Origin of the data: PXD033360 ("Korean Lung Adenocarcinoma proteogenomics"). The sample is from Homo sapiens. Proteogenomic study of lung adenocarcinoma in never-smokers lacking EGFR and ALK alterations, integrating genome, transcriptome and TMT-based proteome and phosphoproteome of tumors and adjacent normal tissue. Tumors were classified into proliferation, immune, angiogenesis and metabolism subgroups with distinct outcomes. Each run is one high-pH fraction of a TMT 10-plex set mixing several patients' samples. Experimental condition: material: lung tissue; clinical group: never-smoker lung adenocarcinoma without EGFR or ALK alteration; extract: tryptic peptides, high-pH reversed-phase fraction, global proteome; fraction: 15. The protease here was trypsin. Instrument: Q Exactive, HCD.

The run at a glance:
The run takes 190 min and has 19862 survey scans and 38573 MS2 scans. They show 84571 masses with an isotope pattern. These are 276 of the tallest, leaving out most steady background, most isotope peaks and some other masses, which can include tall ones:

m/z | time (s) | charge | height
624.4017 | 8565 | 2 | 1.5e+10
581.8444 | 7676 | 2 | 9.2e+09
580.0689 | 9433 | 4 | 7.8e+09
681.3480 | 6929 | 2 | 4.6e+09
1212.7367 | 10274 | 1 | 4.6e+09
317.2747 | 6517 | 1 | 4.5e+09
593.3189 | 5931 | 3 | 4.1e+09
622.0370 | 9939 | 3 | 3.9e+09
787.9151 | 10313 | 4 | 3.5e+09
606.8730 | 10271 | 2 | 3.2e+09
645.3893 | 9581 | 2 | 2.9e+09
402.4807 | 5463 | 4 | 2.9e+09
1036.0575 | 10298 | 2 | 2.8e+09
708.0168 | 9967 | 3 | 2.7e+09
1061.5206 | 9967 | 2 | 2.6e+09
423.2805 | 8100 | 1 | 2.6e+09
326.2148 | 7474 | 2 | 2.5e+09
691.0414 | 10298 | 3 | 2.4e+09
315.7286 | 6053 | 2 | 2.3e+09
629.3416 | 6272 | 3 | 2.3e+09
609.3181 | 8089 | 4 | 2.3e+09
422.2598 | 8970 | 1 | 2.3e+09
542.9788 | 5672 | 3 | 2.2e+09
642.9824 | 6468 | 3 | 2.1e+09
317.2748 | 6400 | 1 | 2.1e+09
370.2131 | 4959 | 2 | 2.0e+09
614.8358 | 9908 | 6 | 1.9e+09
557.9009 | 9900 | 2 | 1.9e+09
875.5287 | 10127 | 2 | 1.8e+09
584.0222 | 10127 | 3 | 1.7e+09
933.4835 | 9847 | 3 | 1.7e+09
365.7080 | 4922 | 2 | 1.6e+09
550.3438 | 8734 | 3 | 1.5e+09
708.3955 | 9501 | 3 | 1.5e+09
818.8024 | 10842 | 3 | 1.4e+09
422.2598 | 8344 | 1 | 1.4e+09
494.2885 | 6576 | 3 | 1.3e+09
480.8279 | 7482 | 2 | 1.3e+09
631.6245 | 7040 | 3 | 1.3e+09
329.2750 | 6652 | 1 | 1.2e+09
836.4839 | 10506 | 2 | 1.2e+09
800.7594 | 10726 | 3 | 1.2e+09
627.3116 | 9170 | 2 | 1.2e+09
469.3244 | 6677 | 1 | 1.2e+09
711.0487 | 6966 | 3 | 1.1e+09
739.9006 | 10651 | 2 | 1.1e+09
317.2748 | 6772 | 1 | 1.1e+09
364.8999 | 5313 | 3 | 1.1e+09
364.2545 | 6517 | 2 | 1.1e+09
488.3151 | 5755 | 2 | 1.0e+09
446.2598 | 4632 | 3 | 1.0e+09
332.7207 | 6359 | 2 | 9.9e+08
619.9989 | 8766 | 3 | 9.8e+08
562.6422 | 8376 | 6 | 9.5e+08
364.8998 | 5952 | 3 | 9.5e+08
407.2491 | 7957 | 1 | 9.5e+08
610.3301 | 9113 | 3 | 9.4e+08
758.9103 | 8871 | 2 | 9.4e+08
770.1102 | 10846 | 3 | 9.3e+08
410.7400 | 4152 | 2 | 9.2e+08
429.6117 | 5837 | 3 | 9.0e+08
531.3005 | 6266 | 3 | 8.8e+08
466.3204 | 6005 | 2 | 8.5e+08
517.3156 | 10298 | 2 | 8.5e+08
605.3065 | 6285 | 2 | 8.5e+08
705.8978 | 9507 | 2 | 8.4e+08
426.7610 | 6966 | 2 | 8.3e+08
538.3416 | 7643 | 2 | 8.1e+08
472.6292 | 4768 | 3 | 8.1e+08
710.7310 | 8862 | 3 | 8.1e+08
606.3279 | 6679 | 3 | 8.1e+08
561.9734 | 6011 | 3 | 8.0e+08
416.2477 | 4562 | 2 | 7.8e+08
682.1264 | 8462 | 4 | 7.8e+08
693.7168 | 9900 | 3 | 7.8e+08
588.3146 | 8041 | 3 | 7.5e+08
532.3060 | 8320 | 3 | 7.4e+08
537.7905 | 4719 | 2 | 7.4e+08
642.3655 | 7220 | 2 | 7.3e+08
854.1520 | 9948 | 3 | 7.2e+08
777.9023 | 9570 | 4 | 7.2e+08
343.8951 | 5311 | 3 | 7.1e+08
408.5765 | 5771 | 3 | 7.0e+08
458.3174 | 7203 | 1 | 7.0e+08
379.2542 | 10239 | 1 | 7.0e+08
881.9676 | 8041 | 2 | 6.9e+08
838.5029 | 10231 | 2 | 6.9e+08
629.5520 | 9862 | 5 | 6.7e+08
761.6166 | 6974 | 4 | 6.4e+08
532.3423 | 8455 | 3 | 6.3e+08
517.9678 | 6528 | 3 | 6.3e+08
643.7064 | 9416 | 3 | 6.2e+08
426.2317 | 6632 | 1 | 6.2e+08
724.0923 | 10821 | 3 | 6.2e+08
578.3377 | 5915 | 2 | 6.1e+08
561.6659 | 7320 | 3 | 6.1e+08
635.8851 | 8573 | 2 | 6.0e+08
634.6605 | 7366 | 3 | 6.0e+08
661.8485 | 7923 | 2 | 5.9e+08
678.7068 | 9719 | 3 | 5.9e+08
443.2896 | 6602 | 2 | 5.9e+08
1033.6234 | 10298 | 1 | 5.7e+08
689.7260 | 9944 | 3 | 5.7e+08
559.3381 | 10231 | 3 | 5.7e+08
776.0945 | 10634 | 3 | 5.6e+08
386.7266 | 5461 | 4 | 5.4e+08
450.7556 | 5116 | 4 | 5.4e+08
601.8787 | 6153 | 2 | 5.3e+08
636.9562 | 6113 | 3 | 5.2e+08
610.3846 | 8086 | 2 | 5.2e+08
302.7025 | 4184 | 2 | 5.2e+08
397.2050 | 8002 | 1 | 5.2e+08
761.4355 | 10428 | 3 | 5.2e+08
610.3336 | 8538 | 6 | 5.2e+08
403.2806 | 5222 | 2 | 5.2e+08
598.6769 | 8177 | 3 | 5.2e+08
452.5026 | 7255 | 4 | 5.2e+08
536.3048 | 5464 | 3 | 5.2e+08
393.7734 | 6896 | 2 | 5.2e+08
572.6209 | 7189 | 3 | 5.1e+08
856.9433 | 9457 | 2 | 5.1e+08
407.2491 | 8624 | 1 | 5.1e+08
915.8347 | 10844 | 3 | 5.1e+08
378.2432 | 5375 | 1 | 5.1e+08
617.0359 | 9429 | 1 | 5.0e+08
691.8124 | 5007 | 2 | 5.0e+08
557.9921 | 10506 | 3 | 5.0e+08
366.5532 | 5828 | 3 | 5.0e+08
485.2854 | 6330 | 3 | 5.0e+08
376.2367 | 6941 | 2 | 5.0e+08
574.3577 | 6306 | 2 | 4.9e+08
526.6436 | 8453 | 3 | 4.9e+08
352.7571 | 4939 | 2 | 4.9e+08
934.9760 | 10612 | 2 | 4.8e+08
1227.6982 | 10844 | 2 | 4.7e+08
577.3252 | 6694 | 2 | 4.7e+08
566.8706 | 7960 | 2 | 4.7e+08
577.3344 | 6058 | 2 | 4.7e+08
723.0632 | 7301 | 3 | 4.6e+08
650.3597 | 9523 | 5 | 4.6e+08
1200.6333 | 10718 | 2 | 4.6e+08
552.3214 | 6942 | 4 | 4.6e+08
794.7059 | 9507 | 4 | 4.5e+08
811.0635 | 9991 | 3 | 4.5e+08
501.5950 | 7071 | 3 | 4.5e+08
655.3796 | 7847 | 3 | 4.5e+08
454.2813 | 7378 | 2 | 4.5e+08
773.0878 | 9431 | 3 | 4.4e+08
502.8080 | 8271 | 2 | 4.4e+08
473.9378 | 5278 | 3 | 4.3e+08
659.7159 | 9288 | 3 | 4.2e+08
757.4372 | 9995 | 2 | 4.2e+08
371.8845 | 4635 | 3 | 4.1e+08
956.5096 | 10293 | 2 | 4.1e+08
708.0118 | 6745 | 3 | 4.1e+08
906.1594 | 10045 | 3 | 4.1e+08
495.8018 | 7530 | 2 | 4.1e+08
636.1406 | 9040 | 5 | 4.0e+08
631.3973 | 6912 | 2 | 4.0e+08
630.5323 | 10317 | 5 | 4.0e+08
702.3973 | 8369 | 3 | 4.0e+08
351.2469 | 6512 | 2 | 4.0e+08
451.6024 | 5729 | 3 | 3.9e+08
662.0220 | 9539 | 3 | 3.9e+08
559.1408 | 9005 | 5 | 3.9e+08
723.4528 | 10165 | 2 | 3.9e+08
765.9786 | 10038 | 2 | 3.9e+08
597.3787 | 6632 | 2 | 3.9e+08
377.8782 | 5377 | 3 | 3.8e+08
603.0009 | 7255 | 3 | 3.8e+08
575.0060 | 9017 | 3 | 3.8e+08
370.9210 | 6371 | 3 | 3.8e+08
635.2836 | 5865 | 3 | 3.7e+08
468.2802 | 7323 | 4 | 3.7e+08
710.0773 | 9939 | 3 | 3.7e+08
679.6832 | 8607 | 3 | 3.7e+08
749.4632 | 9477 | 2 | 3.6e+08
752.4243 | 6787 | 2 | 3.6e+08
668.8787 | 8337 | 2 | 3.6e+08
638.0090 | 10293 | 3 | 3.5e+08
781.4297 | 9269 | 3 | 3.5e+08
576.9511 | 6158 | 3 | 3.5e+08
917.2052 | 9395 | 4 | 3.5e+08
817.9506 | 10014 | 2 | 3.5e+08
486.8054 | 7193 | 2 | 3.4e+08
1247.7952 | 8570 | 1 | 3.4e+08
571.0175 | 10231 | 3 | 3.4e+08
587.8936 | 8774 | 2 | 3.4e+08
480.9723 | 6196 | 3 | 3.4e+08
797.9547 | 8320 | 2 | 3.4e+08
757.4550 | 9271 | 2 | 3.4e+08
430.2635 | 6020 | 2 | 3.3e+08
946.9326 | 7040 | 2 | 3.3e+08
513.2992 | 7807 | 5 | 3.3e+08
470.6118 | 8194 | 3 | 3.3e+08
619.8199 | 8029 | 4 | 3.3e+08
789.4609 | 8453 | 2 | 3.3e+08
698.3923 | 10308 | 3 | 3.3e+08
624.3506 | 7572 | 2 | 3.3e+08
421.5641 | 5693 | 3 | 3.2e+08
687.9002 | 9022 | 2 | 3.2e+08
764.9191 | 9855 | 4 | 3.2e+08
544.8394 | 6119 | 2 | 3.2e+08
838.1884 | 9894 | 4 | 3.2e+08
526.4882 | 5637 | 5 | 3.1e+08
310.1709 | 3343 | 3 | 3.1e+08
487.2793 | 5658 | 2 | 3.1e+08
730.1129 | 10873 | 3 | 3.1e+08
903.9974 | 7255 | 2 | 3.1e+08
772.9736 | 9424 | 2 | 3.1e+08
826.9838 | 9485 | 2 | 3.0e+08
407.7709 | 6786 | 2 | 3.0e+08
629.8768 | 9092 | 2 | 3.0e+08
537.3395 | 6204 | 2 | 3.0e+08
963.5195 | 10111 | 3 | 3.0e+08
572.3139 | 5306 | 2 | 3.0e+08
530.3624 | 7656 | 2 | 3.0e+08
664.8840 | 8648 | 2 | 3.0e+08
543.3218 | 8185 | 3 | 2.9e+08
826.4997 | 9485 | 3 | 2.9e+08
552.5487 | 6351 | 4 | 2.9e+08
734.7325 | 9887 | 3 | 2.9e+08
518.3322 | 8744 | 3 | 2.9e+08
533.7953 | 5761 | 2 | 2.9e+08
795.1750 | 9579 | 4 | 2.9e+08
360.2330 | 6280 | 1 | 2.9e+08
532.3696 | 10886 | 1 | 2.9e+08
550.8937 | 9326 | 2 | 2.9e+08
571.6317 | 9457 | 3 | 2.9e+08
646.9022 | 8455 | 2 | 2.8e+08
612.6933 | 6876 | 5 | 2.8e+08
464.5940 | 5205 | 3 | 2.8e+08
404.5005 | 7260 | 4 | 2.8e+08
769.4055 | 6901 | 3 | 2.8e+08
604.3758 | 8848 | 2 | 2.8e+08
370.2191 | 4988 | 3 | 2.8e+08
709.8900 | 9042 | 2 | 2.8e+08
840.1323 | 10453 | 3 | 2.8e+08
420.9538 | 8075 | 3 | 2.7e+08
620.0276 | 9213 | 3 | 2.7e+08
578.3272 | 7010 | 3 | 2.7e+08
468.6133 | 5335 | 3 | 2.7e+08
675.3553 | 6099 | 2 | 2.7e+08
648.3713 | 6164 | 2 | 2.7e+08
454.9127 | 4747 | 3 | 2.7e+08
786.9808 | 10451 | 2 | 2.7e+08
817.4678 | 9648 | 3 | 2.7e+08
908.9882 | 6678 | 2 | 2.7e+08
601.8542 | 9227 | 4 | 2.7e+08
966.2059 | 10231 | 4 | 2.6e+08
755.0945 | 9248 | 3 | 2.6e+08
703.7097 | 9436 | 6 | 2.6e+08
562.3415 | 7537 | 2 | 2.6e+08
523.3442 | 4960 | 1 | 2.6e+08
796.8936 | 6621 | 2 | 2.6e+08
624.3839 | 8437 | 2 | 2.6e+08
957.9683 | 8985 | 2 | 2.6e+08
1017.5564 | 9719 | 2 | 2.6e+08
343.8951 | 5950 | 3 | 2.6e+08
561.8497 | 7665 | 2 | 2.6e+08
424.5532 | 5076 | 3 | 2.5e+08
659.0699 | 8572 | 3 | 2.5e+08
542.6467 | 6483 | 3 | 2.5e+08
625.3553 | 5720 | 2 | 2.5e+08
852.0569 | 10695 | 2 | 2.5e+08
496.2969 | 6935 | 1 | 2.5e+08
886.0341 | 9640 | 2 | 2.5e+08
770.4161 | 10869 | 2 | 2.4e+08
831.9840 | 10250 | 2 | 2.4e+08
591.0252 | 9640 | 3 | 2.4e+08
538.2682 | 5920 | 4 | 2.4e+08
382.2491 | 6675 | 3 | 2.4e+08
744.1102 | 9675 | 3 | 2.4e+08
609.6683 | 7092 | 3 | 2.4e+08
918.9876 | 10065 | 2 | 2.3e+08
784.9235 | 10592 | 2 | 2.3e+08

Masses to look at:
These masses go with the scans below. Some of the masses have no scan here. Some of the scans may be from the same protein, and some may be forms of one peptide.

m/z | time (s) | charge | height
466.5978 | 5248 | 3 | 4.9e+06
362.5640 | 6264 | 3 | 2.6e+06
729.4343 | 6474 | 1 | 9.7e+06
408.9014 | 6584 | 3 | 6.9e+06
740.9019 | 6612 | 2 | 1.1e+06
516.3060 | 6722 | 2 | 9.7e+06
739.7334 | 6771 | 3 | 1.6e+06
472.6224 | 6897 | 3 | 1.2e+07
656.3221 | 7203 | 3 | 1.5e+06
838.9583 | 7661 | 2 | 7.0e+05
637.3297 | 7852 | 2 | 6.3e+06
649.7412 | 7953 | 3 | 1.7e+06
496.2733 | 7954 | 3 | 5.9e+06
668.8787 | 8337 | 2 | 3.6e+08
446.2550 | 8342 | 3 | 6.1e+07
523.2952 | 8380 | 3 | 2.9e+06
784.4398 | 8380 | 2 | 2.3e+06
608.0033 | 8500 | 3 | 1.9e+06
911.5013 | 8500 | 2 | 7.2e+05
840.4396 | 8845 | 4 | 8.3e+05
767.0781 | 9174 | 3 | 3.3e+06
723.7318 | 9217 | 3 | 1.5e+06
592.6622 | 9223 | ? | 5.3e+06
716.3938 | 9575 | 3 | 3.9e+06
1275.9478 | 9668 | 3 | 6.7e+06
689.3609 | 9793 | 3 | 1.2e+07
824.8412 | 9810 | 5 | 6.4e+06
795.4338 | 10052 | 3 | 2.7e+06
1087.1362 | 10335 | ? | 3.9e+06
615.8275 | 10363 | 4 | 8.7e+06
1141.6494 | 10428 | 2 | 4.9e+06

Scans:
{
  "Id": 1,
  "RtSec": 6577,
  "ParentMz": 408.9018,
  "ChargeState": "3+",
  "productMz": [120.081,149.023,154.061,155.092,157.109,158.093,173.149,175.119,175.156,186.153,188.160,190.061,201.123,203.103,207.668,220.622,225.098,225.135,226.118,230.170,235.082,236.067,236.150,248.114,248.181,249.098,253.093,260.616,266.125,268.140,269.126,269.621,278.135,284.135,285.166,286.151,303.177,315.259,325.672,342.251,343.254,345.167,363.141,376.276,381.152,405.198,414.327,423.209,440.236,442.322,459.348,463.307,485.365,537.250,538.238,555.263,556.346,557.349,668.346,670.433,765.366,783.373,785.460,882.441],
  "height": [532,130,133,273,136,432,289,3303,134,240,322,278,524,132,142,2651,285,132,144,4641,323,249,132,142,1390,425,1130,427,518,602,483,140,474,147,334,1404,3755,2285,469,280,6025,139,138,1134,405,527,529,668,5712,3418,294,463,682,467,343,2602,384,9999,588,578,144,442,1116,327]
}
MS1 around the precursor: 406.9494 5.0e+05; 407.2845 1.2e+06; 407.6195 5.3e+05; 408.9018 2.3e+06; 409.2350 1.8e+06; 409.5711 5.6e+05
Annotated peaks: y1 +R 175.119, y2 +Q 303.177, y3 +H 440.236, y3^2 220.622, y4 +D 555.263, y4^2 278.135, y5 +L 668.346, y6 +D 783.373, y7 +V 882.441, b1 +(tmt)-L 343.254, b2 +V 442.322, b3 +D 557.349, b4 +L 670.433, b5 +D 785.460, y1-18 157.109, y1-17 158.093, y2-18 285.166, y2-17 286.151, y3-17 423.209, y4-18 537.250, y4-17 538.238, y4-17^2 269.621, y5-18^2 325.672, y6-18 765.366, a1 315.259, a2 414.327, internal DH-28 225.098, internal DH 253.093, internal HQ 266.125, internal DHQ 381.152, tag ion 230.170
Best hit: (tmt)-LVDLDHQR (confidence 0.99)
Source protein: Myosin-9 (MYH9, P35579)

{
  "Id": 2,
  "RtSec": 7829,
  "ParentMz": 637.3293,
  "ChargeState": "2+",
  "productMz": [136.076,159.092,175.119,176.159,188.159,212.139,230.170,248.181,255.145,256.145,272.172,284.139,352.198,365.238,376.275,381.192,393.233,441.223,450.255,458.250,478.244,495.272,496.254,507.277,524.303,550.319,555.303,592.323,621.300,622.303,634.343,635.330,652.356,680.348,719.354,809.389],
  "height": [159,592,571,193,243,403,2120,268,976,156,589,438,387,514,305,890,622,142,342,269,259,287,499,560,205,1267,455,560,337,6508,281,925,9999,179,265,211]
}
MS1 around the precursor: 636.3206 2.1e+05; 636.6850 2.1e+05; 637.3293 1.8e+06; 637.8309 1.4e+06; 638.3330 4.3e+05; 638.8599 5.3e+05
Annotated peaks: y1 +R 175.119, y2 +P 272.172, y3 +W 458.250, y4 +P 555.303, y5 +P 652.356, b1 +(tmt)-Y 393.233, b2 +G 450.255, b3 +G 507.277, b4 +D 622.303, b5 +P 719.354, y2-17 255.145, y5-17 635.330, a1 365.238, internal PW-28 256.145, internal PW 284.139, internal PPW 381.192, internal PPWP 478.244, imm Y 136.076, imm W 159.092, tag ion 230.170
Best hit: (tmt)-YGGDPPWPR (confidence 0.99)
Source protein: Carbonic anhydrase 9 (CA9, Q16790)

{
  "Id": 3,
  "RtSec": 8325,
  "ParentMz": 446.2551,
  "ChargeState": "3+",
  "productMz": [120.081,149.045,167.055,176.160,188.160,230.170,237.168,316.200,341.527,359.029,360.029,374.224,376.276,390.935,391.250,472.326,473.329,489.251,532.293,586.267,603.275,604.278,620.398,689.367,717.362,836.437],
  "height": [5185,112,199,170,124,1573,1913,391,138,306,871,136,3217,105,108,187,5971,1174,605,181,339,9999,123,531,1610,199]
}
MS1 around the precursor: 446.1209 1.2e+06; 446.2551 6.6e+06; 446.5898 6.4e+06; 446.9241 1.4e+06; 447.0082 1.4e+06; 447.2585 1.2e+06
Annotated peaks: y1 +K(tmt) 376.276, y2 +P 473.329, y2^2 237.168, y3 +F 620.398, b2 +(tmt)-SG 374.224, b3 +D 489.251, b4 +D 604.278, b5 +L 717.362, b4-18 586.267, a5 689.367, imm F 120.081, tag ion 230.170
Best hit: (tmt)-SGDDLFPK(tmt) (confidence 0.99)
Source protein: Aldo-keto reductase family 1 member B10 (AKR1B10, O60218)

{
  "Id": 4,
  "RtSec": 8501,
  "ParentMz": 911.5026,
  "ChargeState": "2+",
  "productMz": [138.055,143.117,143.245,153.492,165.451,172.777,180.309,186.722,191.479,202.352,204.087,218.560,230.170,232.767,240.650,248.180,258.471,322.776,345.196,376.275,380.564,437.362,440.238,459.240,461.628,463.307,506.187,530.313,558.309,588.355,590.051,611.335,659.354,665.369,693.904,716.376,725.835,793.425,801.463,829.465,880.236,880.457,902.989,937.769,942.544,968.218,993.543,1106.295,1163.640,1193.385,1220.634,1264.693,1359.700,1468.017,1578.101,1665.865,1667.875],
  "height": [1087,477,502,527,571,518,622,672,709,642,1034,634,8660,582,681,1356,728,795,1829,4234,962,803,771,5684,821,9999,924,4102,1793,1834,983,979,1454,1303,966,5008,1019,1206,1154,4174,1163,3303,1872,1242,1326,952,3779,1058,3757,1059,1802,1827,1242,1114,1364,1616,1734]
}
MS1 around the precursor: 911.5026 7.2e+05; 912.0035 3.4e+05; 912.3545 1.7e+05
Annotated peaks: y1 +K(tmt) 376.275, y2 +S 463.307, y4 +SD 665.369, y5 +Q 793.425, y6 +S 880.457, y7 +L 993.543, y9 +GL 1163.640, y10 +T 1264.693, b1 +(tmt)-D 345.196, b2 +N 459.240, b3 +V 558.309, b4 +T 659.354, b5 +G 716.376, b6 +L 829.465, b7 +L 942.544, b11 1359.700, a3 530.313, a6 801.463, parent-17^2 902.989, tag ion 230.170
Best hit: (tmt)-DNVTGLLSQSDSK(tmt) (confidence 0.99)
Source protein: Myosin-9 (MYH9, P35579)

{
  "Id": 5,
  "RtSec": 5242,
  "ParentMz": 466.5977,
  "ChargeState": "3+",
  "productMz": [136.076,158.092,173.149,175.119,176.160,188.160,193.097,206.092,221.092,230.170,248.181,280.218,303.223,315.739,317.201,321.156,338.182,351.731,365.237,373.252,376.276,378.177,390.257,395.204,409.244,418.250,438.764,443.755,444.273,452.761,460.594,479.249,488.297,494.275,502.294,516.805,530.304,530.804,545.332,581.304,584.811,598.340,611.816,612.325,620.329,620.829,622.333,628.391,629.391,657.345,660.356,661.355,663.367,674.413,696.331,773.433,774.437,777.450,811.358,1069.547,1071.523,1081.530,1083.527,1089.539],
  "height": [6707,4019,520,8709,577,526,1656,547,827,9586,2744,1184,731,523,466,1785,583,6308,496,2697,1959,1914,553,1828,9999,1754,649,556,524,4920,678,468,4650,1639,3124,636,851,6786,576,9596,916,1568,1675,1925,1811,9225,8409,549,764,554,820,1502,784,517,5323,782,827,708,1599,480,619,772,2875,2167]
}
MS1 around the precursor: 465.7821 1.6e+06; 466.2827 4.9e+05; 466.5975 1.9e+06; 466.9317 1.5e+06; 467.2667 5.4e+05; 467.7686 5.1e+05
Annotated peaks: y1 +R 175.119, y2 +Y 338.182, y3 +G 395.204, y4 +V 494.275, y5 +S 581.304, y6 +D 696.331, y7 +D 811.358, b2^2 +(tmt)-K(tmt)D 351.731, b3^2 +D 409.244, b4^2 +S 452.761, b5^2 +V 502.294, b6^2 +G 530.804, y1-17 158.092, y2-17 321.156, y3-17 378.177, b4-18^2 443.755, parent-18^3 460.594, internal GY-28 193.097, internal GY 221.092, imm Y 136.076, tag ion 230.170
Best hit: (tmt)-K(tmt)DDSVGYR (confidence 0.99)
Source protein: ER membrane protein complex subunit 1 (EMC1, Q8N766)

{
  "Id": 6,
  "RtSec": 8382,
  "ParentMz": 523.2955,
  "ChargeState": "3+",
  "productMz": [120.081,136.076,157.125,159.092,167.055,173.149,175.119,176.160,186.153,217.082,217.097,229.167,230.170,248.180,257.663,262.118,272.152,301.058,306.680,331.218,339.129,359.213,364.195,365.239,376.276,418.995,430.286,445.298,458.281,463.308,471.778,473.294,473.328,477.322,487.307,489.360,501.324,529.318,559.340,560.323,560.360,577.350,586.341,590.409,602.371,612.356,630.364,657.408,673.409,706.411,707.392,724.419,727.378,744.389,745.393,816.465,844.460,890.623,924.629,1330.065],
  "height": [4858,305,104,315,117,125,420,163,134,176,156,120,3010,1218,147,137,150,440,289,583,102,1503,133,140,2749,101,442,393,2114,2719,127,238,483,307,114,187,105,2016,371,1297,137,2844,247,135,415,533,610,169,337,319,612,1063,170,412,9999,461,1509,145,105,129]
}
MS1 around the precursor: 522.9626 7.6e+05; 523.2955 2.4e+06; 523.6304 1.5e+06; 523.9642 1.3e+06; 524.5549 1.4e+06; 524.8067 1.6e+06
Annotated peaks: y1 +K(tmt) 376.276, y2 +S 463.308, y3 +N 577.350, y4 +F 724.419, b1 +(tmt)-E 359.213, b2 +V 458.281, b3 +A 529.318, b4 +T 630.364, b5 +D 745.393, b6 +V 844.460, y2-18 445.298, y3-18 559.340, y3-17 560.323, y4-18 706.411, y4-17 707.392, b4-18 612.356, b5-18 727.378, a1 331.218, a2 430.286, a3 501.324, a4 602.371, a6 816.465, internal TD 217.082, internal FN 262.118, imm F 120.081, tag ion 230.170
Best hit: (tmt)-EVATDVFNSK(tmt) (confidence 0.99)
Source protein: Tumor necrosis factor alpha-induced protein 8 (TNFAIP8, O95379)

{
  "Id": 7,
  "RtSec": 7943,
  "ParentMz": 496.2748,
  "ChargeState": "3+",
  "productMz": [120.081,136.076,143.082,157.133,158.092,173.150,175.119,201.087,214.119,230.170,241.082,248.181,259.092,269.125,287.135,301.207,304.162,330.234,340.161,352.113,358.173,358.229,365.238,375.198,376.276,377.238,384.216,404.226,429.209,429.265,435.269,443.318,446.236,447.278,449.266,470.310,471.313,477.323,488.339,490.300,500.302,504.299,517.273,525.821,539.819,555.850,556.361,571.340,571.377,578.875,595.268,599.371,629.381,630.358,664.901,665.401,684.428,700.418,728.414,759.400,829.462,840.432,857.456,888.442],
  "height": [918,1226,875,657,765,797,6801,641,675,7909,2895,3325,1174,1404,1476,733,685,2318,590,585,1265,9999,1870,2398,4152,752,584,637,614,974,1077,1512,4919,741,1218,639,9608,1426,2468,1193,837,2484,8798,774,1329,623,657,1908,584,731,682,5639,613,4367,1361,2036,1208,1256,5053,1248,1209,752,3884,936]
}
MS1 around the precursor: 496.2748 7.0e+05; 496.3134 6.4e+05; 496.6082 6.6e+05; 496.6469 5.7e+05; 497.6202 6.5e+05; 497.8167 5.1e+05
Annotated peaks: y1 +R 175.119, y2 +E 304.162, y3 +A 375.198, y4 +A 446.236, y5 +A 517.273, y6 +L 630.358, y7 +E 759.400, y8 +E 888.442, b1 +(tmt)-Q 358.229, b2 +L 471.313, b3 +Q 599.371, b4 +E 728.414, b5 +E 857.456, y1-17 158.092, y2-17 287.135, y3-17 358.173, y4-17 429.209, b5-17 840.432, a1 330.234, a2 443.318, a3 571.377, a4 700.418, a5 829.462, internal AA 143.082, internal AE 201.087, internal AAA 214.119, internal EE-18 241.082, internal EE 259.092, tag ion 230.170
Best hit: (tmt)-QLQEELAAAER (confidence 0.99)
Source protein: Myosin-9 (MYH9, P35579)

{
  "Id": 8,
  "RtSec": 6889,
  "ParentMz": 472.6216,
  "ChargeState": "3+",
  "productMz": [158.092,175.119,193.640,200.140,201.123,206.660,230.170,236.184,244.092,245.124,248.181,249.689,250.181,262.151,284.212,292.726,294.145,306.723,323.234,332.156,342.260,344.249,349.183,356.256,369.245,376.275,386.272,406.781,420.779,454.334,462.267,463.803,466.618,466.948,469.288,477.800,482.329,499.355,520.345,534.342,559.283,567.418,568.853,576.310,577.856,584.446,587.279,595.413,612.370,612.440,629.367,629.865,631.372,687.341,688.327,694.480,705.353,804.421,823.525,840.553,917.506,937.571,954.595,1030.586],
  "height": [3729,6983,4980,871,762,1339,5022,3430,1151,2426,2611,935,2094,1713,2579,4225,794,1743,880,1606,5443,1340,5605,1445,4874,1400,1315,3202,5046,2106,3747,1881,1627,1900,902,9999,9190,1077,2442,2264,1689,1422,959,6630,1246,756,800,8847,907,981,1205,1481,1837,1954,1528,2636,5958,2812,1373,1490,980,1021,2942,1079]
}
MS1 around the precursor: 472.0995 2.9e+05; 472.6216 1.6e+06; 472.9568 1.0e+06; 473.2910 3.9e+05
Annotated peaks: y1 +R 175.119, y2 +S 262.151, y3 +S 349.183, y4 +L 462.267, y5 +N 576.310, y6 +E 705.353, y7 +V 804.421, y8 +I 917.506, y9 +L 1030.586, b1 +(tmt)-R 386.272, b1^2 193.640, b2 +L 499.355, b2^2 250.181, b3 +I 612.440, b3^2 306.723, b4^2 +V 356.256, b5 +E 840.553, b5^2 420.779, b6 +N 954.595, b6^2 477.800, b7^2 +L 534.342, b8^2 +S 577.856, y1-17 158.092, y2-17 245.124, y3-17 332.156, y5-17 559.283, y6-18 687.341, y6-17 688.327, b2-17 482.329, b3-17 595.413, b4-17 694.480, b5-17 823.525, b6-17 937.571, b6-17^2 469.288, b8-18^2 568.853, b9-18^2 612.370, a3 584.446, parent-18^3 466.618, parent-17^3 466.948, internal LS 201.123, internal EN 244.092, tag ion 230.170
Best hit: (tmt)-RLIVENLSSR (confidence 0.99)
Source protein: Serine/arginine-rich splicing factor 4 (SRSF4, Q08170) (or a close relative)

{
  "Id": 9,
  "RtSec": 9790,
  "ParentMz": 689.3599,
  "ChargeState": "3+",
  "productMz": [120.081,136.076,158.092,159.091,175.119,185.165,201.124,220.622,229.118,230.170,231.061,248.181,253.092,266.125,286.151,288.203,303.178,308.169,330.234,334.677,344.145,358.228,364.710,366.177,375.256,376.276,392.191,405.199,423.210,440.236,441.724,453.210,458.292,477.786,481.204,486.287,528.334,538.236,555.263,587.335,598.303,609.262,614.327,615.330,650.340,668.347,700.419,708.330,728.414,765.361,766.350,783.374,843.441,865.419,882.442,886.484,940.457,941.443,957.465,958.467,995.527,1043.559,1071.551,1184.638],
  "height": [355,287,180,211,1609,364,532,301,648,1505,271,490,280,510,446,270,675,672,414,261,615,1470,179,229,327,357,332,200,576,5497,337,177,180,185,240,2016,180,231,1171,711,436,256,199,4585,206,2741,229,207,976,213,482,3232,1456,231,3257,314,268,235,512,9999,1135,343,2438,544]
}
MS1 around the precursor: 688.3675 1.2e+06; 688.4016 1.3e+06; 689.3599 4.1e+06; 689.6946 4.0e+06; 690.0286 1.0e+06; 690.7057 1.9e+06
Against scan 1, the neutral mass is about 841.37 Da heavier. Shared peaks include scan 1's y1, y2, y3, y3^2, y4, y5, y6 and y7. Moved by the same mass: that scan's b1 to 1184.638 (b8 here).
Annotated peaks: y1 +R 175.119, y2 +Q 303.178, y3 +H 440.236, y3^2 220.622, y4 +D 555.263, y5 +L 668.347, y5^2 334.677, y6 +D 783.374, y6^2 392.191, y7 +V 882.442, y7^2 441.724, y8 +L 995.527, b1 +(tmt)-Q 358.228, b2 +Q 486.287, b3 +E 615.330, b4 +L 728.414, b5 +D 843.441, b6 +D 958.467, b7 +L 1071.551, b8 +L 1184.638, y1-17 158.092, y2-17 286.151, y3-17 423.210, y4-17 538.236, y5-18 650.340, y6-18 765.361, y6-17 766.350, y7-17 865.419, b3-17 598.303, b6-18 940.457, b6-17 941.443, a1 330.234, a2 458.292, a3 587.335, a4 700.419, a7 1043.559, internal LD-28 201.124, internal LD 229.118, internal DD 231.061, internal DH 253.092, internal HQ 266.125, internal LDD 344.145, internal LDH 366.177, internal DLDH 481.204, tag ion 230.170
Best hit: (tmt)-QQELDDLLVDLDHQR (confidence 0.99)
Source protein: Myosin-9 (MYH9, P35579)

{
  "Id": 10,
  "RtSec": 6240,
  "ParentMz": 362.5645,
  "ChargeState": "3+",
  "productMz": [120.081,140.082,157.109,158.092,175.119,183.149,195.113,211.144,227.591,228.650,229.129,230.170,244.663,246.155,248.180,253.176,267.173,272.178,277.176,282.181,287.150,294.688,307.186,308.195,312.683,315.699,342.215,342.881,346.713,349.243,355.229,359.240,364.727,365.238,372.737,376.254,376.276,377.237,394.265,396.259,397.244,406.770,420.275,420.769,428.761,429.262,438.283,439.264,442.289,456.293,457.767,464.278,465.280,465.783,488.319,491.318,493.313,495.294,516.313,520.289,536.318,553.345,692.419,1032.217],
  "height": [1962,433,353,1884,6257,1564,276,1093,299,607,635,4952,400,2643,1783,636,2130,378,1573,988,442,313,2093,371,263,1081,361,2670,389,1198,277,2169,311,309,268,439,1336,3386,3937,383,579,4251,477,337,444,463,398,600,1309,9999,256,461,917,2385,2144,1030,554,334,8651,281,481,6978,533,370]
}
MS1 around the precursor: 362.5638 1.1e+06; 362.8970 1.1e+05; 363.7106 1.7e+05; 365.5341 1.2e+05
Annotated peaks: y1 +R 175.119, y2 +A 246.155, y3 +I 359.240, y4 +P 456.293, y4^2 228.650, y5 +P 553.345, y5^2 277.176, y6^2 +R 355.229, b1 +(tmt)-F 377.237, b2^2 +R 267.173, b3^2 +P 315.699, b5^2 +PI 420.769, y1-18 157.109, y1-17 158.092, y2-17 229.129, y3-17 342.215, y4-18 438.283, y4-17 439.264, y5-17 536.318, y6-17 692.419, y6-17^2 346.713, b2-17 516.313, b3-17^2 307.186, a1 349.243, internal PI-28 183.149, internal PP 195.113, internal PI 211.144, internal PIA 282.181, internal PPI 308.195, imm F 120.081, tag ion 230.170
Best hit: (tmt)-FRPPIAR (confidence 0.99)
Source protein: Quinone oxidoreductase-like protein 1 (CRYZL1, O95825)

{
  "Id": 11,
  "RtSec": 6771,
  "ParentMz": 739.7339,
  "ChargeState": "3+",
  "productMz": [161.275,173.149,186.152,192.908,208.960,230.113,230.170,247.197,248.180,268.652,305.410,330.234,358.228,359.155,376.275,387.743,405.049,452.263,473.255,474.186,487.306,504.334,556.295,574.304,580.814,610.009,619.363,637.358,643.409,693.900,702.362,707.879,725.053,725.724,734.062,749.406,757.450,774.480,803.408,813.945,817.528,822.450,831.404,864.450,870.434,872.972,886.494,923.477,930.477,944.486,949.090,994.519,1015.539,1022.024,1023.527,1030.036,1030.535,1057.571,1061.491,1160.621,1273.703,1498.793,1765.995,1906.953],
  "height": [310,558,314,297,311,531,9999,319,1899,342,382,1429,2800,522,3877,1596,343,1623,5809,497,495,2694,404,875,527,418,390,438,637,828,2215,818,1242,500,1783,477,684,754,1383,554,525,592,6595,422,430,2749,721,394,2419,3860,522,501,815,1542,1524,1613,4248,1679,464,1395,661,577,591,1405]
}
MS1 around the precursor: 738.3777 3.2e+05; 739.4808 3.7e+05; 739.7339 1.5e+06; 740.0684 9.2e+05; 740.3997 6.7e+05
Annotated peaks: y1 +K(tmt) 376.275, y2 +Q 504.334, y4 +NR 774.480, y4^2 387.743, y5^2 +E 452.263, y7 +QE 1160.621, y7^2 580.814, y8 +L 1273.703, y8^2 637.358, y9^2 +L 693.900, y11^2 +QE 822.450, y12^2 +T 872.972, y13^2 +D 930.477, b1 +(tmt)-Q 358.228, b2 +D 473.255, b3 +T 574.304, b4 +Q 702.362, b5 +E 831.404, b6 +L 944.486, b7 +L 1057.571, y2-17 487.306, y3-17 643.409, y4-17 757.450, y5-17 886.494, y6-17 1015.539, y10-17 1498.793, b3-18 556.295, a1 330.234, a5 803.408, parent-17^3 734.062, internal TQ 230.113, internal TQE 359.155, internal DTQE 474.186, tag ion 230.170
Best hit: (tmt)-QDTQELLQEENRQK(tmt) (confidence 0.99)
Source protein: Myosin-9 (MYH9, P35579)

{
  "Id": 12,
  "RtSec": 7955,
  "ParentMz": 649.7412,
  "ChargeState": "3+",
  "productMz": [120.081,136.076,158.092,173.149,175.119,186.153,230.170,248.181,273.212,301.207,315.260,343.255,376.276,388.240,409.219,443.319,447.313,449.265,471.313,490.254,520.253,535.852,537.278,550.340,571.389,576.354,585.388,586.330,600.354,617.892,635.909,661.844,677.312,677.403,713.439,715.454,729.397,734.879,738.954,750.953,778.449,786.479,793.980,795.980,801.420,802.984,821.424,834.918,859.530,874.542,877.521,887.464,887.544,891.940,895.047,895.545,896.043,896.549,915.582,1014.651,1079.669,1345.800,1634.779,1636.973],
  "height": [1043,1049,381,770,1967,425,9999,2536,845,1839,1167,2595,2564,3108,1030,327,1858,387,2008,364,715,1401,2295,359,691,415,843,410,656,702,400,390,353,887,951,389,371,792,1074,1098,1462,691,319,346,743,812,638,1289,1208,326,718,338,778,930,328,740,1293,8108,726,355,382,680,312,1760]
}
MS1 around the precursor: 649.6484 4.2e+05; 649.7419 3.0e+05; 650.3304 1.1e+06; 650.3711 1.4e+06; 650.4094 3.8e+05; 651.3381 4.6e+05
Annotated peaks: y1 +K(tmt) 376.276, y2 +A 447.313, y3 +E 576.354, y4 +T 677.403, y5 +T 778.449, y6 +V 877.521, y7^2 +K(tmt) 617.892, y9^2 +LE 738.954, y10^2 +Q 802.984, b1 +(tmt)-L 343.255, b2 +Q 471.313, b4 +LE 713.439, b5^2 +K(tmt) 535.852, b6^2 +V 585.388, b7^2 +T 635.909, b9^2 +TE 750.953, b10^2 +A 786.479, y8-18 1345.800, y10-18^2 793.980, a1 315.260, a2 443.319, tag ion 230.170
Best hit: (tmt)-LQLEK(tmt)VTTEAK(tmt) (confidence 0.99)
Source protein: Myosin-9 (MYH9, P35579) (or a close relative)

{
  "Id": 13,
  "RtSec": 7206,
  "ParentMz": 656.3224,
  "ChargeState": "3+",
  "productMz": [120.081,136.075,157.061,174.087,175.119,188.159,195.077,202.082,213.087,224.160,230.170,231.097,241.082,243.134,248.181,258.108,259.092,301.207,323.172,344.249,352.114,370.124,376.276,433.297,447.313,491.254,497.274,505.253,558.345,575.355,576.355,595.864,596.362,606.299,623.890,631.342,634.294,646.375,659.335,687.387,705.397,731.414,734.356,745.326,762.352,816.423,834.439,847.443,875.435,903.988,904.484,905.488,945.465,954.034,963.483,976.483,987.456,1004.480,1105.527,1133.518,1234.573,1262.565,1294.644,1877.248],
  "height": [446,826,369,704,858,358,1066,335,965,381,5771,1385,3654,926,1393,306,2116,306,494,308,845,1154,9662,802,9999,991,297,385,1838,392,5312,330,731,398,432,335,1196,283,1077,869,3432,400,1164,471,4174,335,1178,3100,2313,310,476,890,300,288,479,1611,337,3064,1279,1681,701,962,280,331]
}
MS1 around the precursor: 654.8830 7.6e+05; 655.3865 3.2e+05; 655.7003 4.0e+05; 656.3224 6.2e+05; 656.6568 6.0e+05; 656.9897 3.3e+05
Annotated peaks: y1 +K(tmt) 376.276, y2 +A 447.313, y2^2 224.160, y3 +E 576.355, y4 +E 705.397, y5 +E 834.439, y6 +E 963.483, b2 +NS 202.082, b4 +FR 505.253, b5 +E 634.294, b6 +Q 762.352, b7 +L 875.435, b8 +E 1004.480, b9 +E 1133.518, b10 +E 1262.565, y3-18 558.345, y4-18 687.387, y5-18 816.423, y6-18 945.465, b6-17 745.326, b8-17 987.456, a2 174.087, a5 606.299, a6 734.356, a7 847.443, a8 976.483, a9 1105.527, a10 1234.573, internal EE-28 231.097, internal EE-18 241.082, internal LE 243.134, internal EQ 258.108, internal EE 259.092, imm F 120.081, tag ion 230.170
Best hit: NSFREQLEEEEEAK(tmt) (confidence 0.99)
Source protein: Myosin-9 (MYH9, P35579)

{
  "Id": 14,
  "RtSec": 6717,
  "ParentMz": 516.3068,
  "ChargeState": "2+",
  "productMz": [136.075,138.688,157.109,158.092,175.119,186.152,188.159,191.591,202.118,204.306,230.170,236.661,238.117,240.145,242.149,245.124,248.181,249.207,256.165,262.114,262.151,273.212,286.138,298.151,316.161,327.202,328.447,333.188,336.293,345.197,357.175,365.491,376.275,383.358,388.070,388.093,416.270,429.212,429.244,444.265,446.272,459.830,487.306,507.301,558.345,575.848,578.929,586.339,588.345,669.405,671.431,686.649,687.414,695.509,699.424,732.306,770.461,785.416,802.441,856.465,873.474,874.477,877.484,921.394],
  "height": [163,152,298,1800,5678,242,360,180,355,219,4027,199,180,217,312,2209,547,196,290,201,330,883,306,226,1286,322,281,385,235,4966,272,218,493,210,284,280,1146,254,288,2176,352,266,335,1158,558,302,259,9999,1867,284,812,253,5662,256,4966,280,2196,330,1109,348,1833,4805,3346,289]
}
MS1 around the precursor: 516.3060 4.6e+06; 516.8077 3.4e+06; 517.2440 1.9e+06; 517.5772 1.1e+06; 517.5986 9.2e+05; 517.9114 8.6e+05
Annotated peaks: y1 +R 175.119, y2 +S 262.151, y3 +A 333.188, y4 +L 446.272, y6 +AA 588.345, y7 +V 687.414, b1 +(tmt)-D 345.197, b2 +V 444.265, b4 +AA 586.339, b5 +L 699.424, b6 +A 770.461, y1-18 157.109, y1-17 158.092, y2-17 245.124, y3-17 316.161, y4-17 429.244, y7-18 669.405, a2 416.270, a3 487.306, a4 558.345, a5 671.431, parent-18^2 507.301, internal VAA 242.149, internal AAL 256.165, internal AALA 327.202, tag ion 230.170
Best hit: (tmt)-DVAALASR (confidence 0.99)
Source protein: Biogenesis of lysosome-related organelles complex 1 subunit 3 (BLOC1S3, Q6QNY0)

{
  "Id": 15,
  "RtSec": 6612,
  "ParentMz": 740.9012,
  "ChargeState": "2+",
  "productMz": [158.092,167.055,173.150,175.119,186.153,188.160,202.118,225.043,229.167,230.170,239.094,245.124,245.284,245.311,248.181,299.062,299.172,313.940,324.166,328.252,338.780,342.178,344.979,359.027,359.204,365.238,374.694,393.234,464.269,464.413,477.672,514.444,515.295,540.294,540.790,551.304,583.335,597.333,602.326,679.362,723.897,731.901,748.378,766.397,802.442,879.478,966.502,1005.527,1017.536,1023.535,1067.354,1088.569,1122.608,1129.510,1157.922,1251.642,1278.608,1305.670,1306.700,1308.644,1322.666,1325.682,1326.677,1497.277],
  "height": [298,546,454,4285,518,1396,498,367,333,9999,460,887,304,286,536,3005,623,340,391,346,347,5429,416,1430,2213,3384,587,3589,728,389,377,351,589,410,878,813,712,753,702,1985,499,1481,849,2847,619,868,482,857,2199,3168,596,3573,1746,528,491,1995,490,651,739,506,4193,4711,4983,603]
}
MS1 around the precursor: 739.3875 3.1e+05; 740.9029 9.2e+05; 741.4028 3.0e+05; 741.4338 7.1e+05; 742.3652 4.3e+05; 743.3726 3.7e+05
Annotated peaks: y1 +R 175.119, y3 +PS 359.204, y5 +GV 515.295, y6 +S 602.326, y8 +SI 802.442, y10 +SQ 1017.536, y11 +A 1088.569, b1 +(tmt)-Y 393.234, b2 +A 464.269, b3 +S 551.304, b4 +Q 679.362, b5 +S 766.397, b6 +I 879.478, b7 +S 966.502, b8 +G 1023.535, b9 +V 1122.608, y1-17 158.092, y2-17 245.124, y3-17 342.178, b5-18 748.378, b8-18 1005.527, a1 365.238, parent-18^2 731.901, tag ion 230.170
Best hit: (tmt)-YASQSISGVPSR (confidence 0.99)
Source protein: Immunoglobulin kappa variable 6D-21 (IGKV6D-21, A0A0A0MT36) (or a close relative)

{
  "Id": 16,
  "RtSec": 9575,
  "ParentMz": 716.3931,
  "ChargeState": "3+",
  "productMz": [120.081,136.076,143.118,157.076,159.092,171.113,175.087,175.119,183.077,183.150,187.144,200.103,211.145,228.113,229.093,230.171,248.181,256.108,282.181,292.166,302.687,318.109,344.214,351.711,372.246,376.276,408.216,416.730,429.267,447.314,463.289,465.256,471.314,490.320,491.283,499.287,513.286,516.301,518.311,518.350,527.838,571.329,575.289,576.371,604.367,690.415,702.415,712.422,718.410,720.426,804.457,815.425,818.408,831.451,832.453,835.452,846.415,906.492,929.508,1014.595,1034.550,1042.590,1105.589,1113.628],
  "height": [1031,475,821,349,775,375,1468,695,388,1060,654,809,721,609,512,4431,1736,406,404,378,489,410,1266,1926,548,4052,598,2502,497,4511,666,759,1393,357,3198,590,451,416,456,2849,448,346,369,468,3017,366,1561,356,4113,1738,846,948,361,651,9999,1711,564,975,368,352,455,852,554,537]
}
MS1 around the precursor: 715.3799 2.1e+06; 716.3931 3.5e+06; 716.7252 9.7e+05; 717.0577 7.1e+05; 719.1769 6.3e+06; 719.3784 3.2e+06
Annotated peaks: y1 +K(tmt) 376.276, y2 +A 447.314, y3 +A 518.350, y4 +W(ox) 720.426, y5 +D 835.452, y6 +A 906.492, y7 +Q 1034.550, y8 +A 1105.589, b1 +(tmt)-N 344.214, b2 +F 491.283, b3 +I 604.367, b4 +N 718.410, b5 +N 832.453, b6 +P 929.508, b7 +L 1042.590, b8 +A 1113.628, y4-18 702.415, b5-17 815.425, a2 463.289, a3 576.371, a4 690.415, a5 804.457, a7 1014.595, internal PL-28 183.150, internal AQ 200.103, internal PL 211.145, internal NN 229.093, internal PLA 282.181, internal DW(ox) 318.109, imm F 120.081, imm W 159.092, tag ion 230.171
Best hit: (tmt)-NFINNPLAQADW(ox)AAK(tmt) (confidence 0.90)
Source protein: Myosin-9 (MYH9, P35579)

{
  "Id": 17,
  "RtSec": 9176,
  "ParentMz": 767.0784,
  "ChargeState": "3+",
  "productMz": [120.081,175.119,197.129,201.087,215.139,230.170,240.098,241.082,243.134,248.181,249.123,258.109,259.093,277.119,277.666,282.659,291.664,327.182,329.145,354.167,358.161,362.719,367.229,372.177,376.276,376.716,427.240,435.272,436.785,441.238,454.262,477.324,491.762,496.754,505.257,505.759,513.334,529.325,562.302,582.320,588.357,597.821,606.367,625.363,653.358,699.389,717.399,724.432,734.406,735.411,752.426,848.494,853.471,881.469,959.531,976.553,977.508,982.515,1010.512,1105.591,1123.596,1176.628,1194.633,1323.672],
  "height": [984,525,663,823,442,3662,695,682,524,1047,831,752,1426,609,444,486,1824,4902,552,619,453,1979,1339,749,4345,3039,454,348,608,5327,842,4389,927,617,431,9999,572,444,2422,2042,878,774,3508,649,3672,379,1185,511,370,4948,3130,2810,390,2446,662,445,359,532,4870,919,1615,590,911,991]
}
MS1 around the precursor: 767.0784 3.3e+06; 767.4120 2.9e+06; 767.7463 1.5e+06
Annotated peaks: y1 +K(tmt) 376.276, y2 +T 477.324, y3 +Q(deam) 606.367, y4 +E 735.411, y5 +L 848.494, y6 +Q 976.553, y7 +E 1105.591, y8 +A 1176.628, b1 +(tmt)-H 367.229, b2 +S 454.262, b3 +Q 582.320, b3^2 291.664, b4 +A 653.358, b4^2 327.182, b5 +V 752.426, b5^2 376.716, b6 +E 881.469, b6^2 441.238, b7 +E 1010.512, b7^2 505.759, b8 +L 1123.596, b8^2 562.302, b9 +A 1194.633, b9^2 597.821, b10 +E 1323.672, y3-18 588.357, y4-18 717.399, y6-17 959.531, b3-18^2 282.659, b7-18^2 496.754, a4 625.363, a5 724.432, a6 853.471, a7 982.515, internal AE 201.087, internal EL-28 215.139, internal EQ-18 240.098, internal EE-18 241.082, internal EL 243.134, internal EQ 258.109, internal EE 259.093, internal AEQ 329.145, internal EEL-18 354.167, internal VEE 358.161, internal EEL 372.177, tag ion 230.170
Best hit: (tmt)-HSQAVEELAEQLEQ(deam)TK(tmt) (confidence 0.99)
Source protein: Myosin-9 (MYH9, P35579)

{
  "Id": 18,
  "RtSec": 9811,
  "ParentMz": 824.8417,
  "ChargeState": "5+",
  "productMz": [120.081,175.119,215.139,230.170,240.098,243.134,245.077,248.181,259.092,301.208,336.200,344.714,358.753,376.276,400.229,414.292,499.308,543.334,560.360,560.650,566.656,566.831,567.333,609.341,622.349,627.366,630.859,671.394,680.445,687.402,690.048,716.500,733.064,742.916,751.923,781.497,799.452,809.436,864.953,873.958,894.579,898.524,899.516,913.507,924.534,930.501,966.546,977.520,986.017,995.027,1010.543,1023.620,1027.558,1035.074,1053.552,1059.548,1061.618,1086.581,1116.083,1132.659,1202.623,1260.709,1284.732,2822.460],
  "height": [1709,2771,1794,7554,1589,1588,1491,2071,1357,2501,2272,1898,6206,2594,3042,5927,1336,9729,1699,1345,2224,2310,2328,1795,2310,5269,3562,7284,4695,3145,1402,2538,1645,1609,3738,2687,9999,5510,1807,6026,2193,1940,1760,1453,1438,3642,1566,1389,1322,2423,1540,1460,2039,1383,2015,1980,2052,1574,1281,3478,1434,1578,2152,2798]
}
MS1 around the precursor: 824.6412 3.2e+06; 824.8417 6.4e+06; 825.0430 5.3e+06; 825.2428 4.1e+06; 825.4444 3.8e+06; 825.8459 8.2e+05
Annotated peaks: y1 +R 175.119, y4 +AK(tmt)L 716.500, y4^2 358.753, y7 +TED 1061.618, y8 +A 1132.659, y8^2 566.831, y9 +Q 1260.709, y9^2 630.859, y10^2 +L 687.402, y11^2 +E 751.923, y12^2 +D 809.436, y13^2 +E 873.958, y14^2 +L 930.501, y15^2 +E 995.027, y16^2 +E 1059.548, y17^2 +L 1116.083, b1 +(tmt)-A 301.208, b2 +L 414.292, b3 +E 543.334, b4 +Q 671.394, b5 +Q 799.452, b6 +V 898.524, b7 +E 1027.558, y9-17^2 622.349, y11-18^2 742.916, y13-18^2 864.953, y15-18^2 986.017, b7-17 1010.543, internal LE-28 215.139, internal LE 243.134, internal ED 245.077, internal EE 259.092, tag ion 230.170, y8^2 iso1 567.333
Best hit: (tmt)-ALEQQVEEM(ox)K(tmt)TQLEELEDELQATEDAK(tmt)LR (confidence 0.90)
Source protein: Myosin-9 (MYH9, P35579)

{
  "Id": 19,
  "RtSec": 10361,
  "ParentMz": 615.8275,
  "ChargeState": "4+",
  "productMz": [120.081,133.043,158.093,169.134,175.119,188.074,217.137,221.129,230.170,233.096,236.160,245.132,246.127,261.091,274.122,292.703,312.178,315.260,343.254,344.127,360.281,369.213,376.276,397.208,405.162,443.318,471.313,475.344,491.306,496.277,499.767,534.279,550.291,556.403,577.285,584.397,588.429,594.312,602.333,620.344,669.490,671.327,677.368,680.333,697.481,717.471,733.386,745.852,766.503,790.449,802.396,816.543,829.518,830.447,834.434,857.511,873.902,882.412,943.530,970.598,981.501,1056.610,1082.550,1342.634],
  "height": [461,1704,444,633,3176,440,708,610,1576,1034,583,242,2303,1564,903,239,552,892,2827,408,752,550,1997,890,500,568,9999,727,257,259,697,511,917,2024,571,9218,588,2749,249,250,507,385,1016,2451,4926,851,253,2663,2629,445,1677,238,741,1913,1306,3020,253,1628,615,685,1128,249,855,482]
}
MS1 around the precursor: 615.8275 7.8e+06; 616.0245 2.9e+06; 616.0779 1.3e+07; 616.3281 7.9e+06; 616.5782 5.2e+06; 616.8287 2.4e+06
Annotated peaks: y1 +R 175.119, y2 +H 312.178, y5 +PAN 594.312, y8^2 +FTR 499.767, y9^2 +T 550.291, y11^2 +EM 680.333, y12^2 +M 745.852, y13^2 +L 802.396, y14^2 +C(cam) 882.412, b1 +(tmt)-I 343.254, b2 +Q 471.313, b3 +L 584.397, b4 +L 697.481, b5 +C(cam) 857.511, b6 +L 970.598, y1-17 158.093, y5-17 577.285, y6-17 733.386, y7-17 834.434, y8-17 981.501, y9-17 1082.550, y11-17 1342.634, y11-18^2 671.327, y14-17^2 873.902, a1 315.260, a2 443.318, a3 556.403, a4 669.490, a5 829.518, internal LM-28 217.137, internal MT 233.096, internal LM 245.132, internal LC(cam)-28 246.127, internal ME 261.091, internal LC(cam) 274.122, internal C(cam)LM 405.162, imm F 120.081, imm C(cam) 133.043, tag ion 230.170
Best hit: (tmt)-IQLLC(cam)LMEMTFTRPANHR (confidence 0.99)
Source protein: 26S proteasome non-ATPase regulatory subunit 13 (PSMD13, Q9UNM6)

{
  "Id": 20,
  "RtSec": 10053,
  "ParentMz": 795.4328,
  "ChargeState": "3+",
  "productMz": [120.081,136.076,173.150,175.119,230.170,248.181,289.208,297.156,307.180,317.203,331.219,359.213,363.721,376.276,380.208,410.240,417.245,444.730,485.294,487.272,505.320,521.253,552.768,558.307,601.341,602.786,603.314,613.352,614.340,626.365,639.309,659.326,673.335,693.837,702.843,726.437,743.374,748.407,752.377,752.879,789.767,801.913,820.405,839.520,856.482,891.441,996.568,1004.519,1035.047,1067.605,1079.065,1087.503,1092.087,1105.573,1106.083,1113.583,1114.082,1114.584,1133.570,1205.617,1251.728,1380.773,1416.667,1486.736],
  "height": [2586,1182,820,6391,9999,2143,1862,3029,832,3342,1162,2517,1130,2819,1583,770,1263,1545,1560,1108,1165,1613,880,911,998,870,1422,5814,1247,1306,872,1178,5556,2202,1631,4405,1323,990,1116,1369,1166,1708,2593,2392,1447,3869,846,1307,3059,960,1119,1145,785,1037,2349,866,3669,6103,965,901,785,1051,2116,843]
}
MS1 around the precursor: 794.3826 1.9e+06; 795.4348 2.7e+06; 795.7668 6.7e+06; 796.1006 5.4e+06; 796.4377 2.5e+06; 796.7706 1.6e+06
Annotated peaks: y1 +R 175.119, y5 639.309, y6 +K(tmt) 996.568, y7 +A 1067.605, y9 +AL 1251.728, y9^2 626.365, y10 +E 1380.773, y13^2 +FAL 856.482, b1 +(tmt)-E 359.213, b2 +Q 487.272, b3 +A 558.307, b4 +D 673.335, b5 +F 820.405, b6 +A 891.441, b7 +L 1004.519, b8 +E 1133.570, a1 331.219, a8 1105.573, imm F 120.081, imm Y 136.076, tag ion 230.170
Best hit: (tmt)-EQADFALEALAK(tmt)ATYER (confidence 0.50) or (tmt)-EQADFAIEALAK(tmt)ATYER (confidence 0.50)
The I/L forms fit the peaks equally well.
Source protein: Myosin-9 (MYH9, P35579) (or a close relative)

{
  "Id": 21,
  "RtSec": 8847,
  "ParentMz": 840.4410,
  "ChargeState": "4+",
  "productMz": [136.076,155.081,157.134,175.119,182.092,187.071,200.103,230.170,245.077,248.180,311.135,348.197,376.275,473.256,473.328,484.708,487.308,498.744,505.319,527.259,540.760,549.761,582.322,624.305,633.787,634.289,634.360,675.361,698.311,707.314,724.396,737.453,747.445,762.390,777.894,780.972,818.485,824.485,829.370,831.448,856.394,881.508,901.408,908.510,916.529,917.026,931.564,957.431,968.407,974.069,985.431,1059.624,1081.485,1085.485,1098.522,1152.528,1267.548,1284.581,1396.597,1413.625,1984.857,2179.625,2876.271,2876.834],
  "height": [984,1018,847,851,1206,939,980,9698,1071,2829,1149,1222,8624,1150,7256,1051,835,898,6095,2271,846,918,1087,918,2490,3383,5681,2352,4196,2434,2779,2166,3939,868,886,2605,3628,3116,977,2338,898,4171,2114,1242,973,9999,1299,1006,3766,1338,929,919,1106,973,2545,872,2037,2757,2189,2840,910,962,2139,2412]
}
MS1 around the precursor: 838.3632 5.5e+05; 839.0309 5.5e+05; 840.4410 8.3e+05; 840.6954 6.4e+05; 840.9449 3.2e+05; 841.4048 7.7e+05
Annotated peaks: y1 +K(tmt) 376.275, y2 +E 505.319, y3 +E 634.360, y4 +L 747.445, y5 +A 818.485, y6 +L 931.564, y8 +GA 1059.624, y10^2 +GK(tmt) 737.453, y11^2 +S 780.972, y12^2 +S 824.485, y13^2 +N 881.508, y14^2 +A 917.026, b2 +QA 200.103, b7 856.394, b8 +E 985.431, b9 +L 1098.522, b9^2 549.761, b11 +AD 1284.581, b12 +E 1413.625, b12^2 707.314, y2-18 487.308, y14-17^2 908.510, b2-18 182.092, b3-17 311.135, b8-17 968.407, b8-17^2 484.708, b9-17 1081.485, b9-18^2 540.760, b10-17 1152.528, b11-17 1267.548, b11-18^2 633.787, b12-17 1396.597, b12-18^2 698.311, a8 957.431, internal AD 187.071, internal DE 245.077, tag ion 230.170, b11-18^2 iso1 634.289
Best hit: QAQQERDELADEIANSSGK(tmt)GALALEEK(tmt) (confidence 0.99)
Source protein: Myosin-9 (MYH9, P35579)

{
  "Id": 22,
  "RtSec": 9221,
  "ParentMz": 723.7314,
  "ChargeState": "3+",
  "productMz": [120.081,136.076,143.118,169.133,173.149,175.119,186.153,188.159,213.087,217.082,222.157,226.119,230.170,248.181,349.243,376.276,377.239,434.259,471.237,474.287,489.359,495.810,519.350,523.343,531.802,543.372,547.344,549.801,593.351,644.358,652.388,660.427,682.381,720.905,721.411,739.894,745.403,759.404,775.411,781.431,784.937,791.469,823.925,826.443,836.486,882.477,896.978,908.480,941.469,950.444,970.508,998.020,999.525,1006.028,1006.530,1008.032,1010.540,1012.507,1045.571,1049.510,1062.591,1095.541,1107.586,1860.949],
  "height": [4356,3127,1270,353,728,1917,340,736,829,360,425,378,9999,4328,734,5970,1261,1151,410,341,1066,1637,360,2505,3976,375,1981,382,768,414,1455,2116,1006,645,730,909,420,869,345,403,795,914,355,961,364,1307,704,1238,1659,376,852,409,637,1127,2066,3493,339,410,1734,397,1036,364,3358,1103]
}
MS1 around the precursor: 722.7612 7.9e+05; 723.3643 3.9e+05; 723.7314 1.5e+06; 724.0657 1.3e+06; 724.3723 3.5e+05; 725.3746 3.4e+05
Annotated peaks: y1 +K(tmt) 376.276, y2 +F 523.343, y3 +E 652.388, y4 +E 781.431, y5 +T 882.477, y6 +Q 1010.540, y7 +P 1107.586, y13^2 896.978, b1 +(tmt)-F 377.239, b2 +G 434.259, b3 +I 547.344, b4 +I 660.427, b5 +M 791.469, b6^2 +R 474.287, b7 +D 1062.591, b7^2 531.802, b9^2 +PQ 644.358, b11^2 +TE 759.404, b12^2 +E 823.925, b7-17 1045.571, a1 349.243, a3 519.350, internal DP 213.087, internal PQ 226.119, imm F 120.081, tag ion 230.170
Best hit: (tmt)-FGIIMRDPQTEEFK(tmt) (confidence 0.99)
Source protein: 17S U2 SnRNP complex component HTATSF1 (HTATSF1, O43719)

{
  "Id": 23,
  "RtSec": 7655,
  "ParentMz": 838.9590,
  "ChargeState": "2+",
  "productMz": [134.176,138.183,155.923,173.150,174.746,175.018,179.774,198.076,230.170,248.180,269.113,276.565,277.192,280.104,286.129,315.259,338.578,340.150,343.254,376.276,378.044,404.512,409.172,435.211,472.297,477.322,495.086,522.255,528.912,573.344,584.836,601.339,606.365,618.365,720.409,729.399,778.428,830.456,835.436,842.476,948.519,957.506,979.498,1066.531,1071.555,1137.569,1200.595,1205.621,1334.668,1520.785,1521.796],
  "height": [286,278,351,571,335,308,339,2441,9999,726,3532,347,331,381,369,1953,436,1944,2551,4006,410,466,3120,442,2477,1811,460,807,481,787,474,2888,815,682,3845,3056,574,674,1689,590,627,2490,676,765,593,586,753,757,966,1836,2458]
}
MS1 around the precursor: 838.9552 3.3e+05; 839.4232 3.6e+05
Annotated peaks: y1 +K(tmt) 376.276, y2 +T 477.322, y3 +E 606.365, y4 +N 720.409, y5 +D 835.436, y6 +L 948.519, y8 +EQ 1205.621, y9 +E 1334.668, b1 +(tmt)-L 343.254, b2 +E 472.297, b3 +E 601.339, b4 +Q 729.399, b5 +L 842.476, b6 +D 957.506, b7 +N 1071.555, b8 +E 1200.595, a1 315.259, a3 573.344, tag ion 230.170
Best hit: (tmt)-LEEQLDNETK(tmt) (confidence 0.99)
Source protein: Myosin-9 (MYH9, P35579)

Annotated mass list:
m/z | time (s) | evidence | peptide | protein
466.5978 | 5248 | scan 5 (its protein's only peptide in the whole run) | (tmt)-K(tmt)DDSVGYR | EMC1 (rests on one peptide)
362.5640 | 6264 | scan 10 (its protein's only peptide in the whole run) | (tmt)-FRPPIAR | CRYZL1 (rests on one peptide)
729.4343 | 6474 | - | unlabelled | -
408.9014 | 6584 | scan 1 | (tmt)-LVDLDHQR | MYH9
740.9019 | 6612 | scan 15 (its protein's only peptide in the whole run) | (tmt)-YASQSISGVPSR | IGKV6D-21 (or a close relative) (rests on one peptide)
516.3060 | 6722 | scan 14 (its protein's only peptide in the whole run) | (tmt)-DVAALASR | BLOC1S3 (rests on one peptide)
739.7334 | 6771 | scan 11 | (tmt)-QDTQELLQEENRQK(tmt) | MYH9
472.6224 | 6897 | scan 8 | (tmt)-RLIVENLSSR | SRSF4 (or a close relative)
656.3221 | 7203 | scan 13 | NSFREQLEEEEEAK(tmt) | MYH9
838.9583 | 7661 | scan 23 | (tmt)-LEEQLDNETK(tmt) | MYH9
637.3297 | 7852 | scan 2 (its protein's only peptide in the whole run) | (tmt)-YGGDPPWPR | CA9 (rests on one peptide)
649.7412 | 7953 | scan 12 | (tmt)-LQLEK(tmt)VTTEAK(tmt) | MYH9 (or a close relative)
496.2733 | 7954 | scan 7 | (tmt)-QLQEELAAAER | MYH9
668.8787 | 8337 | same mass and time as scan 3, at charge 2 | (tmt)-SGDDLFPK(tmt) | AKR1B10
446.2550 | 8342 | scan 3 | (tmt)-SGDDLFPK(tmt) | AKR1B10
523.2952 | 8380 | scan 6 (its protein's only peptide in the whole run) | (tmt)-EVATDVFNSK(tmt) | TNFAIP8 (rests on one peptide)
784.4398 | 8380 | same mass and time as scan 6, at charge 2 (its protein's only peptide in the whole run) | (tmt)-EVATDVFNSK(tmt) | TNFAIP8 (rests on one peptide)
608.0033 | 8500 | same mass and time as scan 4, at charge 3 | (tmt)-DNVTGLLSQSDSK(tmt) | MYH9
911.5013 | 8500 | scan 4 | (tmt)-DNVTGLLSQSDSK(tmt) | MYH9
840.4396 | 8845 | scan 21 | QAQQERDELADEIANSSGK(tmt)GALALEEK(tmt) | MYH9
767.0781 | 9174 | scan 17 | (tmt)-HSQAVEELAEQLEQ(deam)TK(tmt) | MYH9
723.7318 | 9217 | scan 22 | (tmt)-FGIIMRDPQTEEFK(tmt) | HTATSF1
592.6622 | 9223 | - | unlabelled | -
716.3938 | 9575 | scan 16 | (tmt)-NFINNPLAQADW(ox)AAK(tmt) | MYH9
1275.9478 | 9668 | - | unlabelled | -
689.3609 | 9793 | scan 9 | (tmt)-QQELDDLLVDLDHQR | MYH9
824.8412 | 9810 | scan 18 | (tmt)-ALEQQVEEM(ox)K(tmt)TQLEELEDELQATEDAK(tmt)LR | MYH9
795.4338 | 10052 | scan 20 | (tmt)-EQADFALEALAK(tmt)ATYER (I or L uncertain) | MYH9 (or a close relative)
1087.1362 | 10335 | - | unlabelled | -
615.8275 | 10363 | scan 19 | (tmt)-IQLLC(cam)LMEMTFTRPANHR | PSMD13
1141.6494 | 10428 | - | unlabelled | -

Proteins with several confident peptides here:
- Scans 1, 4, 7, 9, 11, 12, 13, 16, 17, 18, 20, 21 and 23: 13 peptides of Myosin-9 (MYH9, P35579). These scans cover residues 15-29, 408-424, 962-972, 1194-1209, 1283-1295, 1311-1324, 1339-1352, 1419-1433, 1529-1557, 1684-1694, 1698-1724 and 1819-1828 of its 1960 residues. 2 of the peptides could also come from a close relative.